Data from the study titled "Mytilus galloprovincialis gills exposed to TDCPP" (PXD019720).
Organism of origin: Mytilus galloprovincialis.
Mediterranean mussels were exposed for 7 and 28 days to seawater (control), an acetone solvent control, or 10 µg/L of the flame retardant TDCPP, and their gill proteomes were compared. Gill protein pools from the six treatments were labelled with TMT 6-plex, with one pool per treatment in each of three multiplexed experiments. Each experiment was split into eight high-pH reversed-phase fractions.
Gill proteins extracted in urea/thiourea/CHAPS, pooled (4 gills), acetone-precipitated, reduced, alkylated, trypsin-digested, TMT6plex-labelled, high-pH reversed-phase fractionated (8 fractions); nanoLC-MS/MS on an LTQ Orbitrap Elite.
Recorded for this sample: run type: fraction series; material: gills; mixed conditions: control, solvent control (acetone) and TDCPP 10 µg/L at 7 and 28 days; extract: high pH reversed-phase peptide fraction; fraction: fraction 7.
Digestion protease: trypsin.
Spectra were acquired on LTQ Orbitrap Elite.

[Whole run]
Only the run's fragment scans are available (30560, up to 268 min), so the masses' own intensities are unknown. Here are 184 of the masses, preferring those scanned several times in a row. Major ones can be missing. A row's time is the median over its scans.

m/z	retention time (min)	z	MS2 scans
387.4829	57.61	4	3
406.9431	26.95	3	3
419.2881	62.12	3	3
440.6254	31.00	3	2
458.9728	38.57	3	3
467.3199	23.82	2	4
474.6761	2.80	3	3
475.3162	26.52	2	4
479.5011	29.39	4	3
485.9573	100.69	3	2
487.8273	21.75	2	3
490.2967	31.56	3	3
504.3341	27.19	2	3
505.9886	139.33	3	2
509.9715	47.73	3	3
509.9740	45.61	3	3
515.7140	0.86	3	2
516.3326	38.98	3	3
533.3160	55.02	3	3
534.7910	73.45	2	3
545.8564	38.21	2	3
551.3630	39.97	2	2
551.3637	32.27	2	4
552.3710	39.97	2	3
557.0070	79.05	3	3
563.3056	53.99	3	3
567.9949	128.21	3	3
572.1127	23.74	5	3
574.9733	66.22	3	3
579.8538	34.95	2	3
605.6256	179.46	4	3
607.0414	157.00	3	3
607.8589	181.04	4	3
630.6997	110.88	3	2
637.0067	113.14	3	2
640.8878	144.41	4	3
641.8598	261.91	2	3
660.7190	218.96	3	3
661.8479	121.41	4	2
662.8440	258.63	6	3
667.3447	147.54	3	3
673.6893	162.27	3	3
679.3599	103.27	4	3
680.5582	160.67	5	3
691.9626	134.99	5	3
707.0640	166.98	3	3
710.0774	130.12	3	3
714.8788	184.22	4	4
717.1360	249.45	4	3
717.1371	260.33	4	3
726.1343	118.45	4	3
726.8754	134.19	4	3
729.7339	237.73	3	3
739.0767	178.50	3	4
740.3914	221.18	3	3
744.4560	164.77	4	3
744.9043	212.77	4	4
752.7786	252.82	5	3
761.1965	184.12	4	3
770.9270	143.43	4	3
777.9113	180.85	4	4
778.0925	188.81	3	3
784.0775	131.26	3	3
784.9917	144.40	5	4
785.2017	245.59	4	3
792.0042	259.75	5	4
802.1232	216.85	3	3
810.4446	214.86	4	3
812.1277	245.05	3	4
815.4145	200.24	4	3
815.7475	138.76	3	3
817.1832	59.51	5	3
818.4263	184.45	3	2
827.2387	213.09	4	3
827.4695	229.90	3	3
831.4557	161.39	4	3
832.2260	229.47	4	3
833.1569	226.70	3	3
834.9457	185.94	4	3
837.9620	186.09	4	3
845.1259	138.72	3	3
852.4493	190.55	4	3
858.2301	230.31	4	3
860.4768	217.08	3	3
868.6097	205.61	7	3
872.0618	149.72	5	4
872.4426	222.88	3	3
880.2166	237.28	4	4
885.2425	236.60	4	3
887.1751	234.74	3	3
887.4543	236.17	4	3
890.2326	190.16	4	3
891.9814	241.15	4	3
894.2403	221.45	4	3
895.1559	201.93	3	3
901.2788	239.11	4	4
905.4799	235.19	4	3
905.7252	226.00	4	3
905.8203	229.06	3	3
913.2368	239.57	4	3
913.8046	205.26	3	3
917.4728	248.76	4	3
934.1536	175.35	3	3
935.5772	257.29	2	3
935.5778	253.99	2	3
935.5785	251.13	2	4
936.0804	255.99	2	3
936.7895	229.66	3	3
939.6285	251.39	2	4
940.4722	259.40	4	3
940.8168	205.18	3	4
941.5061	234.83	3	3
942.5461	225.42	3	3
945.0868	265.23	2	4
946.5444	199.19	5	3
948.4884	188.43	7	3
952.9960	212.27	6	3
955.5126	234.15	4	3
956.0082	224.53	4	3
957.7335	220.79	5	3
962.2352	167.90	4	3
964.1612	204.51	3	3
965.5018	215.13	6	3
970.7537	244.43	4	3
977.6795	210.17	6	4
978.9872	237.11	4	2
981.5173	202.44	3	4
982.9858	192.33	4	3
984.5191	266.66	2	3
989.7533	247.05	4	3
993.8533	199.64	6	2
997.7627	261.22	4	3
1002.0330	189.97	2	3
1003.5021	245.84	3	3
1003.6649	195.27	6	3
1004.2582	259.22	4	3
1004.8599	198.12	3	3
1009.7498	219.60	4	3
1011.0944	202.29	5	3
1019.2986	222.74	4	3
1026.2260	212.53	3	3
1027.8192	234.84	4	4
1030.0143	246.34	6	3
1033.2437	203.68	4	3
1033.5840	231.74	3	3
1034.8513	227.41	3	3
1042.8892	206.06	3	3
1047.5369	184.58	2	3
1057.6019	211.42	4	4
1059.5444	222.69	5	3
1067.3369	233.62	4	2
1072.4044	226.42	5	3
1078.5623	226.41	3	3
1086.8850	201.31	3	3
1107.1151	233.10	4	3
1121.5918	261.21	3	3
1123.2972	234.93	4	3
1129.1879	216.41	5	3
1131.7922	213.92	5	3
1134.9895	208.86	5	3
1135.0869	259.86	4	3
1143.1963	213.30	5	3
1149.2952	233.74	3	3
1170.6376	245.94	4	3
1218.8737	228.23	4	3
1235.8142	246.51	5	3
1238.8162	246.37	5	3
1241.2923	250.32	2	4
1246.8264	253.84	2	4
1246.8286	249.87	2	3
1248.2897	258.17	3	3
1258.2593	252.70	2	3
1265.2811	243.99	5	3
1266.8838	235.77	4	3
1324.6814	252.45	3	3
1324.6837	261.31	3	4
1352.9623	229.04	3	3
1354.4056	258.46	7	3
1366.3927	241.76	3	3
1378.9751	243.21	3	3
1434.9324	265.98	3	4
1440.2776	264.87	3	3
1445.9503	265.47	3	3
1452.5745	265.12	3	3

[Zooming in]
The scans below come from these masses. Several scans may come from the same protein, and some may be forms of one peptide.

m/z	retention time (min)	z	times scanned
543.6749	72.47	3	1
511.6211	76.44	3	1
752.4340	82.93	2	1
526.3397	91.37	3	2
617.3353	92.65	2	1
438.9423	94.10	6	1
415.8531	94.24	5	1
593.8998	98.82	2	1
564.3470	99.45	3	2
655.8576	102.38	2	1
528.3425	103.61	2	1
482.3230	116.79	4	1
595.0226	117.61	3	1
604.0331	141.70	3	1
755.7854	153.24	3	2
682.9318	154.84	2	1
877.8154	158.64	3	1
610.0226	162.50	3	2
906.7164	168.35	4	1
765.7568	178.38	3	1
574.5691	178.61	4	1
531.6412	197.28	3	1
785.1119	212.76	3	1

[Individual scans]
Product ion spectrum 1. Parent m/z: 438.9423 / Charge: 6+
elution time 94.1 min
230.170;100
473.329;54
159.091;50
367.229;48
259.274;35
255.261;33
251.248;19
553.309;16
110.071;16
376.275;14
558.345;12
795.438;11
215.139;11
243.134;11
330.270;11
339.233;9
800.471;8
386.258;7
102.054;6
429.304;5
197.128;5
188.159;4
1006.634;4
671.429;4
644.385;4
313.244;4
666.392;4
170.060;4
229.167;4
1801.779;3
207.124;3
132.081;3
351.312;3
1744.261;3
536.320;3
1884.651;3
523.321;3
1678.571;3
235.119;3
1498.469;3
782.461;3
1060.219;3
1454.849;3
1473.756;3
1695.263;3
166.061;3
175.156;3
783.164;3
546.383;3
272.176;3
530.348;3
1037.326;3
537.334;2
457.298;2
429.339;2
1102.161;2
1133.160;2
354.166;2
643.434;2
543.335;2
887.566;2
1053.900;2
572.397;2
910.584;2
Peak labels: 376.275 is y1; 473.329 is y2; 572.397 is y3; 367.229 is b1; 553.309 is b2; 666.392 is b3; 795.438 is b4; 339.233 is a1; 558.345 is int. EAK(+229.16); 671.429 is int. LEAK(+229.16); 102.054 is E immonium; 110.071 is H immonium; 159.091 is W immonium; 230.170 is cleaved tag
Peptide: (+229.16)-HWLELEAK(+229.16)PHK(+229.16)VPK(+229.16) (99%)
Protein: phosphoenolpyruvate carboxykinase (GTP) (MGAL_10B018446, A0A8B6CG53)

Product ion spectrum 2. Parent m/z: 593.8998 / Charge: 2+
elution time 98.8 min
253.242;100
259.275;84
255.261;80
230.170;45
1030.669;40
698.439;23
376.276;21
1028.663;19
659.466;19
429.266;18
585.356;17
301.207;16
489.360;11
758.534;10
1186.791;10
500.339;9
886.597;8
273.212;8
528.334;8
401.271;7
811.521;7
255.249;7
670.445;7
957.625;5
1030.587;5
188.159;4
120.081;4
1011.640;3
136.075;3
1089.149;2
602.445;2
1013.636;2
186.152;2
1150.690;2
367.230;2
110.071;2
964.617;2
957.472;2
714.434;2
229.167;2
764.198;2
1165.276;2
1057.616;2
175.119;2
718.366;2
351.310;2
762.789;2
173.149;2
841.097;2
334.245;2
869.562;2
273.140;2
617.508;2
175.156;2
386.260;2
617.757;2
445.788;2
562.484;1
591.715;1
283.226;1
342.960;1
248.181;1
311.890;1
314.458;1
Peak labels: 376.276 is y1; 489.360 is y2; 602.445 is y3; 659.466 is y4; 758.534 is y5; 886.597 is y6; 301.207 is b1; 429.266 is b2; 528.334 is b3; 585.356 is b4; 698.439 is b5; 811.521 is b6; 869.562 is y6-NH3; 273.212 is a1; 401.271 is a2; 500.339 is a3; 670.445 is a5; 1186.791 is prec; 230.170 is cleaved tag
Peptide: (+229.16)-AQVGLIK(+229.16) (99%)
Protein: Collagen, type VI, alpha (MGAL_10B046108, A0A8B6EL31)

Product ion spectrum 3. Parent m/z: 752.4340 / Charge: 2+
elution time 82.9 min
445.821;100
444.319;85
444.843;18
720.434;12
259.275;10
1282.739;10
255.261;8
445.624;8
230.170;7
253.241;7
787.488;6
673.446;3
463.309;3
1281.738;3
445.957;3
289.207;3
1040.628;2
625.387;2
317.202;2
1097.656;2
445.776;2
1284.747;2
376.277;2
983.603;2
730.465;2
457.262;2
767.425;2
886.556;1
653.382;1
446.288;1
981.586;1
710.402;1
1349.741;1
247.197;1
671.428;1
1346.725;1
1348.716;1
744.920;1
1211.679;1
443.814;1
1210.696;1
Peak labels: 376.277 is y1; 463.309 is y2; 673.446 is y4; 730.465 is y5; 787.488 is y6; 886.556 is y7; 983.603 is y8; 1040.628 is y9; 317.202 is b1; 446.288 is y2-NH3; 457.262 is b3-CH4SO; 653.382 is b5-CH4SO; 710.402 is b6-CH4SO; 767.425 is b7-CH4SO; 289.207 is a1; 720.434 is prec-CH4SO²⁺; 230.170 is cleaved tag
Peptide: (+229.16)-SM(+15.99)GPVGGPISK(+229.16) (90%)
Protein: phosphoenolpyruvate carboxykinase (GTP) (MGAL_10B018446, A0A8B6CG53)

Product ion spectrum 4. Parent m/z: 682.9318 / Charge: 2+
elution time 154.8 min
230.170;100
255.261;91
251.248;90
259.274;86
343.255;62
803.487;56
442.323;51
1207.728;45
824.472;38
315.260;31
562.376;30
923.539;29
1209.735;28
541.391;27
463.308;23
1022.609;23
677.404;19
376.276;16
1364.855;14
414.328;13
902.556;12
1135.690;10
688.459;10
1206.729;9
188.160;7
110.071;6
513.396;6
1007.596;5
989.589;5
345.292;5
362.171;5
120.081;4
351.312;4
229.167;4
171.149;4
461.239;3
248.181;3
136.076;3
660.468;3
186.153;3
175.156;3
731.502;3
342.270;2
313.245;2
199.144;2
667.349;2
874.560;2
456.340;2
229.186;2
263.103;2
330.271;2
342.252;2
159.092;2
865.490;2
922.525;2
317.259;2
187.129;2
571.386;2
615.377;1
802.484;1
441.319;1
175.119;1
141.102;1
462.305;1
Peak labels: 376.276 is y1; 463.308 is y2; 562.376 is y3; 677.404 is y4; 824.472 is y5; 923.539 is y6; 1022.609 is y7; 343.255 is b1; 442.323 is b2; 541.391 is b3; 688.459 is b4; 803.487 is b5; 902.556 is b6; 989.589 is b7; 315.260 is a1; 414.328 is a2; 513.396 is a3; 660.468 is a4; 874.560 is a6; 1364.855 is prec; 171.149 is int. VV-CO; 199.144 is int. VV; 263.103 is int. FD; 362.171 is int. VFD; 461.239 is int. VVFD; 120.081 is F immonium; 230.170 is cleaved tag
Peptide: (+229.16)-LVVFDVSK(+229.16) (99%)
Protein: 3-hydroxyisobutyrate dehydrogenase (MGAL_10B085375, A0A8B6EHW7)

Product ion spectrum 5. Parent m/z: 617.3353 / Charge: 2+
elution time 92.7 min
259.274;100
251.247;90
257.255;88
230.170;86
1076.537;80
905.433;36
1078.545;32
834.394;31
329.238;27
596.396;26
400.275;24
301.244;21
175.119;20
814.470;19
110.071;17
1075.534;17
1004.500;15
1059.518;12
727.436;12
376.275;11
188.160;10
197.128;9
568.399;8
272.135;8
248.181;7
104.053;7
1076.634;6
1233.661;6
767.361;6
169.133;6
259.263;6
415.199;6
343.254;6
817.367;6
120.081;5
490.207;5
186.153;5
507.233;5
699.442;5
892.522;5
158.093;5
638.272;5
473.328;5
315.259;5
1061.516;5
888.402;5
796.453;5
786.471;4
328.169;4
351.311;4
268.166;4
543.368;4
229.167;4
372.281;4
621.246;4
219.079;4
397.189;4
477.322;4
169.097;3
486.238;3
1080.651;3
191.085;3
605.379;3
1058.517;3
Peak labels: 175.119 is y1; 507.233 is y4; 638.272 is y5; 834.394 is y7; 905.433 is y8; 329.238 is b1; 400.275 is b2; 596.396 is b4; 727.436 is b5; 814.470 is b6; 158.093 is y1-NH3; 272.135 is y2-NH3; 490.207 is y4-NH3; 621.246 is y5-NH3; 817.367 is y7-NH3; 888.402 is y8-NH3; 796.453 is b6-H2O; 301.244 is a1; 372.281 is a2; 568.399 is a4; 699.442 is a5; 786.471 is a6; 1233.661 is prec; 268.166 is int. APV; 328.169 is int. PVM; 415.199 is int. PVMS; 104.053 is M immonium; 230.170 is cleaved tag
Peptide: (+229.16)-VAPVMSMNR (99%)
Protein: Uncharacterized protein (MGAL_10B059464, A0A8B6FYZ5)

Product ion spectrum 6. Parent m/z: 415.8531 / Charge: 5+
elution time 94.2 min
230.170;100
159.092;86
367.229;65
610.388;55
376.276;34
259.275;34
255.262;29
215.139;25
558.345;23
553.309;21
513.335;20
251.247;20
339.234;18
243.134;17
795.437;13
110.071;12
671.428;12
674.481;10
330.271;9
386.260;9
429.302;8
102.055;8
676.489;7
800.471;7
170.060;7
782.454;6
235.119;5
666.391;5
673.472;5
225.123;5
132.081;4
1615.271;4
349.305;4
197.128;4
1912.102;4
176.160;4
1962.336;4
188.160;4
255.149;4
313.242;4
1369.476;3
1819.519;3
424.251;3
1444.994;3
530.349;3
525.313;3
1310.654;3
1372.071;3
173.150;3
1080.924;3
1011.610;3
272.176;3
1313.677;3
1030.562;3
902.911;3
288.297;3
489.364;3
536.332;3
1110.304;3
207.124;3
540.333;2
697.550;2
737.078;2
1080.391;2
Compared with scan 1, the neutral mass is about 553.38 Da lighter. Recurring here: scan 1's b1, b2, b3, b4 and y1.
Peak labels: 376.276 is y1; 513.335 is y2; 610.388 is y3; 367.229 is b1; 553.309 is b2; 666.391 is b3; 795.437 is b4; 339.234 is a1; 525.313 is a2; 207.124 is int. PH-CO; 215.139 is int. LE-CO; 225.123 is int. LE-H2O; 235.119 is int. PH; 243.134 is int. LE; 429.302 is int. AK(+229.16); 540.333 is int. EAK(+229.16)-H2O; 558.345 is int. EAK(+229.16); 671.428 is int. LEAK(+229.16); 102.055 is E immonium; 110.071 is H immonium; 159.092 is W immonium; 230.170 is cleaved tag
Peptide: (+229.16)-HWLELEAK(+229.16)PHK(+229.16) (99%)
Protein: phosphoenolpyruvate carboxykinase (GTP) (MGAL_10B018446, A0A8B6CG53)

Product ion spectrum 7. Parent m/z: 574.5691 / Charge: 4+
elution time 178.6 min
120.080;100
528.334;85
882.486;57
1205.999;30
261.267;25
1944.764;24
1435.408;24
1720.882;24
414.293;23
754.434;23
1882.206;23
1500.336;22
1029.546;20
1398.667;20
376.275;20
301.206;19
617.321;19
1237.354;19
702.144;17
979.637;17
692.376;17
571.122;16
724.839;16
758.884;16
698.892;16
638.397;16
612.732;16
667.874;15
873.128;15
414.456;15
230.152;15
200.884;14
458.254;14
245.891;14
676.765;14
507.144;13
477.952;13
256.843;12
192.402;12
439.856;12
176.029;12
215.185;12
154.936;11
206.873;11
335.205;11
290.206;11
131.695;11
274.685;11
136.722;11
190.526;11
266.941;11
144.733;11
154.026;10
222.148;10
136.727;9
Peak labels: 376.275 is y1; 301.206 is b1; 414.293 is b2; 528.334 is b3; 754.434 is b5; 882.486 is b7; 1029.546 is b8; 120.080 is F immonium
Peptide: (+229.16)-AINPEAGFFGVAPGTNFK(+229.16) (90%)
Protein: phosphoenolpyruvate carboxykinase (GTP) (MGAL_10B018446, A0A8B6CG53)

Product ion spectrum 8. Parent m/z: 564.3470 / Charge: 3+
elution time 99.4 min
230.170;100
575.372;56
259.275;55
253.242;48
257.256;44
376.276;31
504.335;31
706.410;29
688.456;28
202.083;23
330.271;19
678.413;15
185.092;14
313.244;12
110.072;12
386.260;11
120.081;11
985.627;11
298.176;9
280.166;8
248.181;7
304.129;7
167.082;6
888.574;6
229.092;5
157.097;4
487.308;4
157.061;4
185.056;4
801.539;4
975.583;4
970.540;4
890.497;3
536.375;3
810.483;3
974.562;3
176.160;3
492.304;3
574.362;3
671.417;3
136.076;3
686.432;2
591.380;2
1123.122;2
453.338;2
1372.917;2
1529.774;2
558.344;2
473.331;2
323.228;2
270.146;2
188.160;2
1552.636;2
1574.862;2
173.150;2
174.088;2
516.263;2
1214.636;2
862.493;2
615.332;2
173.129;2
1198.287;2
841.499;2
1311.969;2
Peak labels: 376.276 is y1; 504.335 is y2; 575.372 is y3; 688.456 is y4; 801.539 is y5; 888.574 is y6; 985.627 is y7; 202.083 is b2; 706.410 is b4; 890.497 is b6; 487.308 is y2-NH3; 185.056 is b2-NH3; 174.088 is a2; 678.413 is a4; 862.493 is a6; 558.344 is prec-H2O³⁺; 280.166 is int. PSL-H2O; 298.176 is int. PSL; 120.081 is F immonium; 230.170 is cleaved tag
Peptide: SNFK(+229.16)PSLLAQK(+229.16) (99%)
Protein: AP-2 complex subunit mu-1 (MGAL_10B009469, A0A8B6CLT6)

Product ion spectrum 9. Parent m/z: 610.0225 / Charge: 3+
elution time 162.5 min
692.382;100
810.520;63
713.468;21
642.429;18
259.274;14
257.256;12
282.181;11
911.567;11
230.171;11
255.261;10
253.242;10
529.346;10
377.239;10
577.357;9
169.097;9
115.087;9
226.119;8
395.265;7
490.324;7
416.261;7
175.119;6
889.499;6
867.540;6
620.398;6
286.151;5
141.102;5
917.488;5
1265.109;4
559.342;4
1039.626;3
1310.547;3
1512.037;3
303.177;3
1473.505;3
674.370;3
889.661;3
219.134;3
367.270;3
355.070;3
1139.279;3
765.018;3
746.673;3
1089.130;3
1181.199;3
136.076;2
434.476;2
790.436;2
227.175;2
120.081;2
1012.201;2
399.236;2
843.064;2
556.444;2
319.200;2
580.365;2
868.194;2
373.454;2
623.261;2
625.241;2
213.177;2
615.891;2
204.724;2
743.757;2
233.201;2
Peak labels: 175.119 is y1; 303.177 is y2; 416.261 is y3; 529.346 is y4; 642.429 is y5; 713.468 is y6; 810.520 is y7; 911.567 is y8; 1039.626 is y9; 377.239 is b1; 490.324 is b2; 577.357 is b3; 692.382 is b4; 917.488 is b6; 286.151 is y2-NH3; 399.236 is y3-NH3; 559.342 is b3-H2O; 674.370 is b4-H2O; 889.499 is a6; 141.102 is int. PA-CO; 169.097 is int. PA; 226.119 is int. PQ; 227.175 is int. LL; 282.181 is int. PAL; 395.265 is int. PALL; 120.081 is F immonium; 230.171 is cleaved tag
Peptide: (+229.16)-FISDPQTPALLIQR (99%)
Protein: Uncharacterized protein (MGAL_10B014960, A0A8B6C4F2)

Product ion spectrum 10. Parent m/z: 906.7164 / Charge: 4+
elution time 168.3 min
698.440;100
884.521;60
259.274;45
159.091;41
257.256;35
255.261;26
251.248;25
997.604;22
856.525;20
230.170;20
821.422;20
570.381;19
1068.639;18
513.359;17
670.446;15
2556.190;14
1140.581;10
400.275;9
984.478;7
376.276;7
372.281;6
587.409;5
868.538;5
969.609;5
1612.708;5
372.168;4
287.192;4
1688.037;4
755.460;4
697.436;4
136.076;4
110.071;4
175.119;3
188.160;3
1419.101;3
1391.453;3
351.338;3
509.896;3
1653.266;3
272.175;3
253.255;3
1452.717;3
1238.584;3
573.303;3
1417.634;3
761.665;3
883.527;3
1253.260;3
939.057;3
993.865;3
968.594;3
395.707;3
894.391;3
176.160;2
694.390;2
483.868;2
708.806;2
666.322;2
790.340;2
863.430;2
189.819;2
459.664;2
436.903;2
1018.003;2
Peak labels: 376.276 is y1; 821.422 is y5; 984.478 is y6; 1140.581 is y7; 287.192 is b1; 400.275 is b2; 513.359 is b3; 570.381 is b4; 698.440 is b5; 884.521 is b6; 997.604 is b7; 1068.639 is b8; 1238.584 is y8-NH3; 1612.708 is y11-NH3; 372.281 is a2; 670.446 is a5; 856.525 is a6; 969.609 is a7; 372.168 is int. GQW; 136.076 is Y immonium; 159.091 is W immonium; 230.170 is cleaved tag
Peptide: (+229.16)-GILGQWIAPPDMEK(+229.16)EMNDRYPGC(+57.02)MK(+229.16) (99%)
Protein: phosphoenolpyruvate carboxykinase (GTP) (MGAL_10B018446, A0A8B6CG53)

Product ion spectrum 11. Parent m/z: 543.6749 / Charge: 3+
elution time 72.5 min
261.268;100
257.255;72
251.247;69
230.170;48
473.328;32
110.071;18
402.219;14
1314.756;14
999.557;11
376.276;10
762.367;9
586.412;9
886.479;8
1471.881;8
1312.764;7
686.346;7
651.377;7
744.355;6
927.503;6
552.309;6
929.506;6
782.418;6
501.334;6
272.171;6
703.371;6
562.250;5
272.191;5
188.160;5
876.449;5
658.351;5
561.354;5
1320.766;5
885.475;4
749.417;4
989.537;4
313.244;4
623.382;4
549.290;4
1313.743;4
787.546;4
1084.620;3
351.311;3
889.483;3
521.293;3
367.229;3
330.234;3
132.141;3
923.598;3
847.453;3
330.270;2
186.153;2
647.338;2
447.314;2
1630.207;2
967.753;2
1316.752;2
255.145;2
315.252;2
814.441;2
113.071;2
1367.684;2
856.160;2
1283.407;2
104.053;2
Peak labels: 376.276 is y1; 473.328 is y2; 586.412 is y3; 402.219 is b2; 549.290 is b3; 686.346 is b4; 521.293 is a3; 658.351 is a4; 110.071 is H immonium; 230.170 is cleaved tag
Peptide: (+229.16)-GDFHK(+229.16)LPK(+229.16) (99%)
Protein: phosphoenolpyruvate carboxykinase (GTP) (MGAL_10B018446, A0A8B6CG53)

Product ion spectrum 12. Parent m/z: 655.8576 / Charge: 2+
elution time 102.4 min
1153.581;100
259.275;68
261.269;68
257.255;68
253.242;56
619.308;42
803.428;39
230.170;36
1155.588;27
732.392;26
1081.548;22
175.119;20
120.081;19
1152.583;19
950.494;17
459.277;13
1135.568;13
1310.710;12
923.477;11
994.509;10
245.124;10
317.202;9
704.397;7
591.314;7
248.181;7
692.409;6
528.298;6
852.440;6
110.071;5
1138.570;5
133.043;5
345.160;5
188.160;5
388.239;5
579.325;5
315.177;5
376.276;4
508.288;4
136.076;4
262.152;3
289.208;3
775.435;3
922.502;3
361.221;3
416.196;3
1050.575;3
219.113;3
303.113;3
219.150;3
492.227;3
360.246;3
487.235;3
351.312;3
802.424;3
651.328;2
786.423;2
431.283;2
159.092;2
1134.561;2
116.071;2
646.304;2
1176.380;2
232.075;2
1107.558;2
Peak labels: 175.119 is y1; 262.152 is y2; 361.221 is y3; 508.288 is y4; 579.325 is y5; 692.409 is y6; 852.440 is y7; 923.477 is y8; 994.509 is y9; 317.202 is b1; 388.239 is b2; 459.277 is b3; 619.308 is b4; 732.392 is b5; 803.428 is b6; 950.494 is b7; 245.124 is y2-NH3; 289.208 is a1; 360.246 is a2; 431.283 is a3; 591.314 is a4; 704.397 is a5; 775.435 is a6; 922.502 is a7; 1310.710 is prec; 303.113 is int. AAC(+57.02); 345.160 is int. AC(+57.02)I; 416.196 is int. AAC(+57.02)I; 492.227 is int. C(+57.02)IAF; 120.081 is F immonium; 133.043 is C(cam) immonium; 230.170 is cleaved tag
Peptide: (+229.16)-SAAC(+57.02)IAFVSR (99%)
Protein: Fumarylacetoacetase-like C-terminal domain-containing protein (MGAL_10B070007, A0A8B6EHT6)

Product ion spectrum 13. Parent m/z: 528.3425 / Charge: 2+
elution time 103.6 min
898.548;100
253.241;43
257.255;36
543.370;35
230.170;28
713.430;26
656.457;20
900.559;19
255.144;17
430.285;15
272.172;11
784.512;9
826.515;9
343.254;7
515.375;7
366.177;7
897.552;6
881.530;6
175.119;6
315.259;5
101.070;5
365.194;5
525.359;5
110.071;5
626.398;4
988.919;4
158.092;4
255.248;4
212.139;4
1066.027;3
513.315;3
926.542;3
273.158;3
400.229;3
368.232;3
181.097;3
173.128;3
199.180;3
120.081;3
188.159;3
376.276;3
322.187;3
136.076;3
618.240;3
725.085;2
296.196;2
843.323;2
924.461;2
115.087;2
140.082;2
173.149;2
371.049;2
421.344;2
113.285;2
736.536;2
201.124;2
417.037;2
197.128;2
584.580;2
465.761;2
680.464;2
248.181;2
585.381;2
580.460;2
Peak labels: 175.119 is y1; 272.172 is y2; 400.229 is y3; 513.315 is y4; 626.398 is y5; 713.430 is y6; 343.254 is b1; 430.285 is b2; 543.370 is b3; 656.457 is b4; 784.512 is b5; 158.092 is y1-NH3; 255.144 is y2-NH3; 525.359 is b3-H2O; 315.259 is a1; 515.375 is a3; 101.070 is Q immonium; 230.170 is cleaved tag
Peptide: (+229.16)-ISIIQPR (85%)

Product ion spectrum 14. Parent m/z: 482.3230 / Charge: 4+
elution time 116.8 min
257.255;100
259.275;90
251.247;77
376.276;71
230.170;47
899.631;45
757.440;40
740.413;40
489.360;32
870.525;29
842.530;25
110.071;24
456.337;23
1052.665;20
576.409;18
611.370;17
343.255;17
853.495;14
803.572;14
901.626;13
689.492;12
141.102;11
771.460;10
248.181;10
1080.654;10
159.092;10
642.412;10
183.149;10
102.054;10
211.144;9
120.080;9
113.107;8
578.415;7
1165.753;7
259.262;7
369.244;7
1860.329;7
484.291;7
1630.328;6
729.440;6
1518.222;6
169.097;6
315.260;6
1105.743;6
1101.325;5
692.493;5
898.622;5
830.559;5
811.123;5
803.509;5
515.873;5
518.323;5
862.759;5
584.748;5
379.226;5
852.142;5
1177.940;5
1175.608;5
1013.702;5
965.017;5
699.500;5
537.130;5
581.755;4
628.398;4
Peak labels: 376.276 is y1; 628.398 is b3; 757.440 is b4; 379.226 is b4²⁺; 870.525 is b5; 484.291 is b6²⁺; 1080.654 is b7; 611.370 is b3-NH3; 740.413 is b4-NH3; 853.495 is b5-NH3; 842.530 is a5; 1052.665 is a7; 102.054 is E immonium; 230.170 is cleaved tag
Peptide: (+229.16)-RLEELPLLK(+229.16)K(+229.16) (98%)
Protein: Eukaryotic translation initiation factor 3 subunit A (MGAL_10B047468, A0A8B6EYI6)

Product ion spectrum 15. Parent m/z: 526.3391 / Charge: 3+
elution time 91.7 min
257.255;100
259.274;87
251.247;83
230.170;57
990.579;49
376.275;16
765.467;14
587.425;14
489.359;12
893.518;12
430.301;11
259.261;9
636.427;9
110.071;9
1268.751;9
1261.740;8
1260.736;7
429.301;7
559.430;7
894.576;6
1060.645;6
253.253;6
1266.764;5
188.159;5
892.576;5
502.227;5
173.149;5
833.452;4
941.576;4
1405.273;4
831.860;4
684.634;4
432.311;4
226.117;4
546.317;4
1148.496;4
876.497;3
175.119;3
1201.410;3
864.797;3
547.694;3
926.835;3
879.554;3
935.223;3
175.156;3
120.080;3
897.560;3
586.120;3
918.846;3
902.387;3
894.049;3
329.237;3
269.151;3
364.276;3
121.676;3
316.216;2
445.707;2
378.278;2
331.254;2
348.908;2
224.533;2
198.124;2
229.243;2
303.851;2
Peak labels: 376.275 is y1; 489.359 is y2; 636.427 is y3; 765.467 is y4; 893.518 is y5; 990.579 is y6; 587.425 is b1; 941.576 is b4; 876.497 is y5-NH3; 559.430 is a1; 502.227 is int. PQEF; 120.080 is F immonium; 230.170 is cleaved tag
Peptide: (+229.16)-K(+229.16)PQEFLK(+229.16) (99%)
Protein: Fumarylacetoacetase-like C-terminal domain-containing protein (MGAL_10B070007, A0A8B6EHT6)

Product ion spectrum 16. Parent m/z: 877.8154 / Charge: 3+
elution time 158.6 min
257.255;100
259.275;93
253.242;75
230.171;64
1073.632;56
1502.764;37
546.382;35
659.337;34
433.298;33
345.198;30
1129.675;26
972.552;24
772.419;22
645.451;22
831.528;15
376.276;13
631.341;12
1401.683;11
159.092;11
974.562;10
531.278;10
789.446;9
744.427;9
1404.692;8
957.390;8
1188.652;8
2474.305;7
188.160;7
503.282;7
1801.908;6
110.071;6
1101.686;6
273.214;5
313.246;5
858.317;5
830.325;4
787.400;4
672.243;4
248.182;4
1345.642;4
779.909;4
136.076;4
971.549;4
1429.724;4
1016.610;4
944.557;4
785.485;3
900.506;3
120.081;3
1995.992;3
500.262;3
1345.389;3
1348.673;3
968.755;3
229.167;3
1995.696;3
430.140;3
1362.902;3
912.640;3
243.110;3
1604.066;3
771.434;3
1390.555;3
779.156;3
Peak labels: 376.276 is y1; 433.298 is y2; 546.382 is y3; 645.451 is y4; 831.528 is y5; 1016.610 is y7; 1073.632 is y8; 1188.652 is y9; 1502.764 is y12; 345.198 is b1; 531.278 is b2; 659.337 is b3; 772.419 is b4; 1129.675 is b5; 779.909 is b9²⁺; 503.282 is a2; 631.341 is a3; 744.427 is a4; 1101.686 is a5; 243.110 is int. GGQ; 430.140 is int. PGC(+57.02)N(+0.98); 785.485 is int. WQLK(+229.16); 159.092 is W immonium; 230.171 is cleaved tag
Peptide: (+229.16)-DWQLK(+229.16)PGC(+57.02)N(+0.98)GGQWVIGK(+229.16) (99%)
Protein: Fumarylacetoacetase-like C-terminal domain-containing protein (MGAL_10B070007, A0A8B6EHT6)

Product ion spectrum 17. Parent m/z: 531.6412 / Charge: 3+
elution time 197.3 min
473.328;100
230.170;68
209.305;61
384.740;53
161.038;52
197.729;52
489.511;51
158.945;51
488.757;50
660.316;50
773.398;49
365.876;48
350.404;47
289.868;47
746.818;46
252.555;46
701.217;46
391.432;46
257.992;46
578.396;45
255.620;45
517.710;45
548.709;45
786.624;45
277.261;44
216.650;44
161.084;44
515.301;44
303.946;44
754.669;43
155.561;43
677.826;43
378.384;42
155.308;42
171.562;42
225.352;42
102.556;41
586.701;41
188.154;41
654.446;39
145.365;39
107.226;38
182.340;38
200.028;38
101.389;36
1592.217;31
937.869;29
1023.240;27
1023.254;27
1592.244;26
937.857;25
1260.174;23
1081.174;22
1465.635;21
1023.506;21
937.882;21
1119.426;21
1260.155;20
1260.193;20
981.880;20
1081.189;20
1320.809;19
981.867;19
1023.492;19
Peak labels: 473.328 is y2; 660.316 is b3; 773.398 is b4; 230.170 is cleaved tag
Peptide: (+229.16)-WDELFSIPK(+229.16) (90%)
Protein: phosphoenolpyruvate carboxykinase (GTP) (MGAL_10B018446, A0A8B6CG53)

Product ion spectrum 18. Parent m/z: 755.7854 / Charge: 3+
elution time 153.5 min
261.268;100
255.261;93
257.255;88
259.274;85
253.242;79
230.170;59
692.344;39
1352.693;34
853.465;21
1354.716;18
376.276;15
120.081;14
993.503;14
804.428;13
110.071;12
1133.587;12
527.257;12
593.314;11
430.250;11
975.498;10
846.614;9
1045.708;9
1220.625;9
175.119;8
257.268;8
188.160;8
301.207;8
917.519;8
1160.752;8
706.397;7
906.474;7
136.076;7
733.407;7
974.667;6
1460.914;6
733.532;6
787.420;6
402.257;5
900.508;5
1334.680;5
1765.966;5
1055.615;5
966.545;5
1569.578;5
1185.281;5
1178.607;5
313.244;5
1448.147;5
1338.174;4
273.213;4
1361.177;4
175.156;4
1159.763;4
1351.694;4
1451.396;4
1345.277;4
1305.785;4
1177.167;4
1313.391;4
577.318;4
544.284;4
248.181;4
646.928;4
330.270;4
Peak labels: 376.276 is y1; 733.532 is y2; 846.614 is y3; 974.667 is y4; 1045.708 is y5; 1159.763 is y6; 1460.914 is y9; 301.207 is b1; 430.250 is b2; 577.318 is b3; 692.344 is b4; 906.474 is b6; 993.503 is b7; 1220.625 is b9; 787.420 is b5-H2O; 975.498 is b7-H2O; 273.213 is a1; 402.257 is a2; 120.081 is F immonium; 230.170 is cleaved tag
Peptide: (+229.16)-AEFDLTSLNAQLK(+229.16)K(+229.16) (99%)
Protein: C1q domain-containing protein (MGAL_10B068460, A0A8B6BRR3)
Probably mixed in: (+229.16)-FSEIFIPGSQR/2 at m/z 755.42, with 175.119 is y1; 544.284 is y5; 593.314 is b3; 706.397 is b4; 853.465 is b5; 917.519 is y8; 966.545 is b6; 1133.587 is y10

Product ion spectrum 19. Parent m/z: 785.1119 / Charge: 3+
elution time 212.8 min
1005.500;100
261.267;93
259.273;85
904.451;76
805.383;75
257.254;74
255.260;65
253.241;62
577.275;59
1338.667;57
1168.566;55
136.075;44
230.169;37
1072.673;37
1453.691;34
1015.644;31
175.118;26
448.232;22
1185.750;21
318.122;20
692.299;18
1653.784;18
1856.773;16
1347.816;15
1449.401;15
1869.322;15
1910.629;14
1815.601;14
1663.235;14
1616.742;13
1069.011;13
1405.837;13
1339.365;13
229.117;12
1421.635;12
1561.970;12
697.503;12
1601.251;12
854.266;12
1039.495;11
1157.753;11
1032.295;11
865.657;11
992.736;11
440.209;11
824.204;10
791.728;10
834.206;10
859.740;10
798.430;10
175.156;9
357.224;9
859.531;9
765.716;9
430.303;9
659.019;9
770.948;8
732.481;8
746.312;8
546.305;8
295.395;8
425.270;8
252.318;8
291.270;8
Peak labels: 175.118 is y1; 448.232 is y3; 577.275 is y4; 692.299 is y5; 805.383 is y6; 904.451 is y7; 1005.500 is y8; 1168.566 is y9; 1338.667 is y11; 1453.691 is y12; 1015.644 is b5; 1072.673 is b6; 1185.750 is b7; 318.122 is y2-NH3; 1157.753 is a7; 229.117 is int. LD; 136.075 is Y immonium; 230.169 is cleaved tag
Peptide: (+229.16)-K(+229.16)LSLDGLYTVLDELC(+57.02)R (98%)
Protein: Vacuolar protein-sorting-associated protein 25 (MGAL_10B063747, A0A8B6C0Z9)

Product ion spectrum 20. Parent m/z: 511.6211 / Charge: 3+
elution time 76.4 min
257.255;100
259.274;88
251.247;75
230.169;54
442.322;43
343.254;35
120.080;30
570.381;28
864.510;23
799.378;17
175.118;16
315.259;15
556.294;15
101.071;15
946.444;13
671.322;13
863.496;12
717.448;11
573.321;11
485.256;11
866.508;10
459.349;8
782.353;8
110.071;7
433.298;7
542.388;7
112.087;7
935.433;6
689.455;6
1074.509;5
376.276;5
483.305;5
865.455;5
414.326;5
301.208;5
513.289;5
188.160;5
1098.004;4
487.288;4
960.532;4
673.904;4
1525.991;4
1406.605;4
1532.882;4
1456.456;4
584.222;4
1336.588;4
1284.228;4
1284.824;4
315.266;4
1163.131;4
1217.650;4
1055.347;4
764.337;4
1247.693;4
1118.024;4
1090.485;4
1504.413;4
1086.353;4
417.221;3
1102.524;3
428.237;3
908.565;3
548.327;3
Peak labels: 175.118 is y1; 573.321 is y5; 343.254 is b1; 442.322 is b2; 570.381 is b3; 717.448 is b4; 960.532 is b6; 428.237 is y3-NH3; 485.256 is y4-NH3; 556.294 is y5-NH3; 671.322 is y6-NH3; 799.378 is y7-NH3; 946.444 is y8-NH3; 1074.509 is y9-NH3; 315.259 is a1; 414.326 is a2; 542.388 is a3; 689.455 is a4; 101.071 is Q immonium; 112.087 is R-NH3 immonium; 120.080 is F immonium; 230.169 is cleaved tag
Peptide: (+229.16)-LVQFQDAGNRR (99%)
Protein: Fumarylacetoacetase-like C-terminal domain-containing protein (MGAL_10B070007, A0A8B6EHT6)

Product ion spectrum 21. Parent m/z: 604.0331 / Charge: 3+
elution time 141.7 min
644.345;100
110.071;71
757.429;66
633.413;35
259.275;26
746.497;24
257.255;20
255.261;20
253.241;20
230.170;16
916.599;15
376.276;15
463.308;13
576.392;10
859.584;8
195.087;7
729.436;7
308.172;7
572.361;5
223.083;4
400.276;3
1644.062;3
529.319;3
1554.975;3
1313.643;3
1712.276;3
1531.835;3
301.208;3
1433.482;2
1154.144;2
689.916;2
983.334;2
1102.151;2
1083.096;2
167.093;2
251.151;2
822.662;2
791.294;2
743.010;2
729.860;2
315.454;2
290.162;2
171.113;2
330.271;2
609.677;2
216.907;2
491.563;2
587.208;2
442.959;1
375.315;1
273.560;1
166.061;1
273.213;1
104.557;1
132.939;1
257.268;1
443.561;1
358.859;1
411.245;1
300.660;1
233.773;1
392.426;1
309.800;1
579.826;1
Peak labels: 376.276 is y1; 463.308 is y2; 576.392 is y3; 633.413 is y4; 746.497 is y5; 859.584 is y6; 916.599 is y7; 301.208 is b1; 400.276 is b2; 529.319 is b3; 644.345 is b4; 757.429 is b5; 273.213 is a1; 729.436 is a5; 167.093 is int. HG-CO; 171.113 is int. GL; 195.087 is int. HG; 251.151 is int. IH; 308.172 is int. IHG; 110.071 is H immonium; 230.170 is cleaved tag
Peptide: (+229.16)-AVEDIHGLIGLSK(+229.16) (99%)
Protein: Eukaryotic translation initiation factor 3 subunit A (MGAL_10B047468, A0A8B6EYI6)

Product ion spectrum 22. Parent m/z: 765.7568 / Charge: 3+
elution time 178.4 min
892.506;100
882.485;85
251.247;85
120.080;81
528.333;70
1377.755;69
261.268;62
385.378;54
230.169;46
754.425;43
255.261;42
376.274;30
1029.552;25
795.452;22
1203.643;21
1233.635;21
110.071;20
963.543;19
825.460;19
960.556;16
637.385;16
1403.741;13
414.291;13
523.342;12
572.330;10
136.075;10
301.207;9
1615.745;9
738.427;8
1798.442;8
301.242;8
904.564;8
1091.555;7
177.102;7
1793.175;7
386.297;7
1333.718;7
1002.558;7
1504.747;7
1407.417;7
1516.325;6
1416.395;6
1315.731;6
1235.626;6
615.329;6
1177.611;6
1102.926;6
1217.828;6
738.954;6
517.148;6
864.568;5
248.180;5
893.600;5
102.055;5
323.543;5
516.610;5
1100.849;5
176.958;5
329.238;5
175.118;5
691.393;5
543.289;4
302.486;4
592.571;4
Same neutral mass as scan 7, in a different charge state and at about the same time. Shared peaks include scan 7's b1, b2, b3, b5, b7, b8 and y1.
Peak labels: 376.274 is y1; 523.342 is y2; 637.385 is y3; 738.427 is y4; 795.452 is y5; 892.506 is y6; 963.543 is y7; 301.207 is b1; 414.291 is b2; 528.333 is b3; 754.425 is b5; 825.460 is b6; 882.485 is b7; 1029.552 is b8; 1233.635 is b10; 1403.741 is b12; 386.297 is a2; 102.055 is E immonium; 120.080 is F immonium; 230.169 is cleaved tag
Peptide: (+229.16)-AINPEAGFFGVAPGTNFK(+229.16) (99%)
Protein: phosphoenolpyruvate carboxykinase (GTP) (MGAL_10B018446, A0A8B6CG53)

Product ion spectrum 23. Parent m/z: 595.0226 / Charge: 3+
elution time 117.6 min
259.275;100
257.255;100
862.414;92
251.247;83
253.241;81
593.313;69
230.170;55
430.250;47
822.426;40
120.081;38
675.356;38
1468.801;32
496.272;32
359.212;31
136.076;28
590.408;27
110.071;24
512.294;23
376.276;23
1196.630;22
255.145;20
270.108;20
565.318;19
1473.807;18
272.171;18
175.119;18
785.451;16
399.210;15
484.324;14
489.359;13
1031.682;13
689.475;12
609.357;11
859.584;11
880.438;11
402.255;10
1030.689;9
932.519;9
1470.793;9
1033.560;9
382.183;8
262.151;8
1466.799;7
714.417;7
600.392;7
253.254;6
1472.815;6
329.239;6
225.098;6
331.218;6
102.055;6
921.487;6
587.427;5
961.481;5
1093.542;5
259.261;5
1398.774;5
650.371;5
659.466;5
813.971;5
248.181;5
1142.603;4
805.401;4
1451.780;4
Peak labels: 175.119 is y1; 272.171 is y2; 484.324 is y4; 714.417 is y6; 785.451 is y7; 932.519 is y8; 1033.560 is y9; 1196.630 is y10; 587.427 is b1; 650.371 is b7²⁺; 255.145 is y2-NH3; 102.055 is E immonium; 120.081 is F immonium; 136.076 is Y immonium; 230.170 is cleaved tag
Peptide: (+229.16)-K(+229.16)YTFATEVIPR (90%)
Protein: Hypoxia-inducible factor 1-alpha inhibitor (HIF hydroxylase) (MGAL_10B038107, A0A8B6HCC6)

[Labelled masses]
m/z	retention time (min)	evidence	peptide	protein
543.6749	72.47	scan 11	(+229.16)-GDFHK(+229.16)LPK(+229.16)	phosphoenolpyruvate carboxykinase (GTP) (A0A8B6CG53)
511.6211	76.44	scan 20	(+229.16)-LVQFQDAGNRR	Fumarylacetoacetase-like C-terminal domain-containing protein (A0A8B6EHT6)
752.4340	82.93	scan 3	(+229.16)-SM(+15.99)GPVGGPISK(+229.16)	phosphoenolpyruvate carboxykinase (GTP) (A0A8B6CG53)
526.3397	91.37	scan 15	(+229.16)-K(+229.16)PQEFLK(+229.16)	Fumarylacetoacetase-like C-terminal domain-containing protein (A0A8B6EHT6)
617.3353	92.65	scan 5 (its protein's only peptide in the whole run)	(+229.16)-VAPVMSMNR	Uncharacterized protein (A0A8B6FYZ5) (rests on one peptide)
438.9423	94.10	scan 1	(+229.16)-HWLELEAK(+229.16)PHK(+229.16)VPK(+229.16)	phosphoenolpyruvate carboxykinase (GTP) (A0A8B6CG53)
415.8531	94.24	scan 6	(+229.16)-HWLELEAK(+229.16)PHK(+229.16)	phosphoenolpyruvate carboxykinase (GTP) (A0A8B6CG53)
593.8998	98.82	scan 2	(+229.16)-AQVGLIK(+229.16)	Collagen, type VI, alpha (A0A8B6EL31)
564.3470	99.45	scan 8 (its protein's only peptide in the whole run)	SNFK(+229.16)PSLLAQK(+229.16)	AP-2 complex subunit mu-1 (A0A8B6CLT6) (rests on one peptide)
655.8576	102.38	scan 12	(+229.16)-SAAC(+57.02)IAFVSR	Fumarylacetoacetase-like C-terminal domain-containing protein (A0A8B6EHT6)
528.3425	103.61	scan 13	(+229.16)-ISIIQPR	-
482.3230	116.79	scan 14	(+229.16)-RLEELPLLK(+229.16)K(+229.16)	Eukaryotic translation initiation factor 3 subunit A (A0A8B6EYI6)
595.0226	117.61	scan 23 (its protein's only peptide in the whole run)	(+229.16)-K(+229.16)YTFATEVIPR	Hypoxia-inducible factor 1-alpha inhibitor (HIF hydroxylase) (A0A8B6HCC6) (rests on one peptide)
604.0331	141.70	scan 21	(+229.16)-AVEDIHGLIGLSK(+229.16)	Eukaryotic translation initiation factor 3 subunit A (A0A8B6EYI6)
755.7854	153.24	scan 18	(+229.16)-AEFDLTSLNAQLK(+229.16)K(+229.16)	C1q domain-containing protein (A0A8B6BRR3)
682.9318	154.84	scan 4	(+229.16)-LVVFDVSK(+229.16)	3-hydroxyisobutyrate dehydrogenase (A0A8B6EHW7)
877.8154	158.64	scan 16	(+229.16)-DWQLK(+229.16)PGC(+57.02)N(+0.98)GGQWVIGK(+229.16)	Fumarylacetoacetase-like C-terminal domain-containing protein (A0A8B6EHT6)
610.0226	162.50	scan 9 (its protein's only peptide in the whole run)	(+229.16)-FISDPQTPALLIQR	Uncharacterized protein (A0A8B6C4F2) (rests on one peptide)
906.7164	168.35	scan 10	(+229.16)-GILGQWIAPPDMEK(+229.16)EMNDRYPGC(+57.02)MK(+229.16)	phosphoenolpyruvate carboxykinase (GTP) (A0A8B6CG53)
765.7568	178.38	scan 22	(+229.16)-AINPEAGFFGVAPGTNFK(+229.16)	phosphoenolpyruvate carboxykinase (GTP) (A0A8B6CG53)
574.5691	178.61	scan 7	(+229.16)-AINPEAGFFGVAPGTNFK(+229.16)	phosphoenolpyruvate carboxykinase (GTP) (A0A8B6CG53)
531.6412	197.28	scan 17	(+229.16)-WDELFSIPK(+229.16)	phosphoenolpyruvate carboxykinase (GTP) (A0A8B6CG53)
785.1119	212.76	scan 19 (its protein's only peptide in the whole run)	(+229.16)-K(+229.16)LSLDGLYTVLDELC(+57.02)R	Vacuolar protein-sorting-associated protein 25 (A0A8B6C0Z9) (rests on one peptide)

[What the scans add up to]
- Scans 1, 3, 6, 7, 10, 11, 17 and 22: 7 peptides of phosphoenolpyruvate carboxykinase (GTP) (MGAL_10B018446, A0A8B6CG53). These scans cover residues 39-46, 133-157, 167-177, 348-365, 519-532 and 597-605 of its 646 residues.
- Scans 12, 15, 16 and 20: 4 peptides of Fumarylacetoacetase-like C-terminal domain-containing protein (MGAL_10B070007, A0A8B6EHT6). These scans cover residues 3-13, 167-183, 230-239 and 262-268 of its 288 residues.
- Scans 14 and 21: 2 peptides of Eukaryotic translation initiation factor 3 subunit A (MGAL_10B047468, A0A8B6EYI6). These scans cover residues 252-264 and 699-708 of its 921 residues.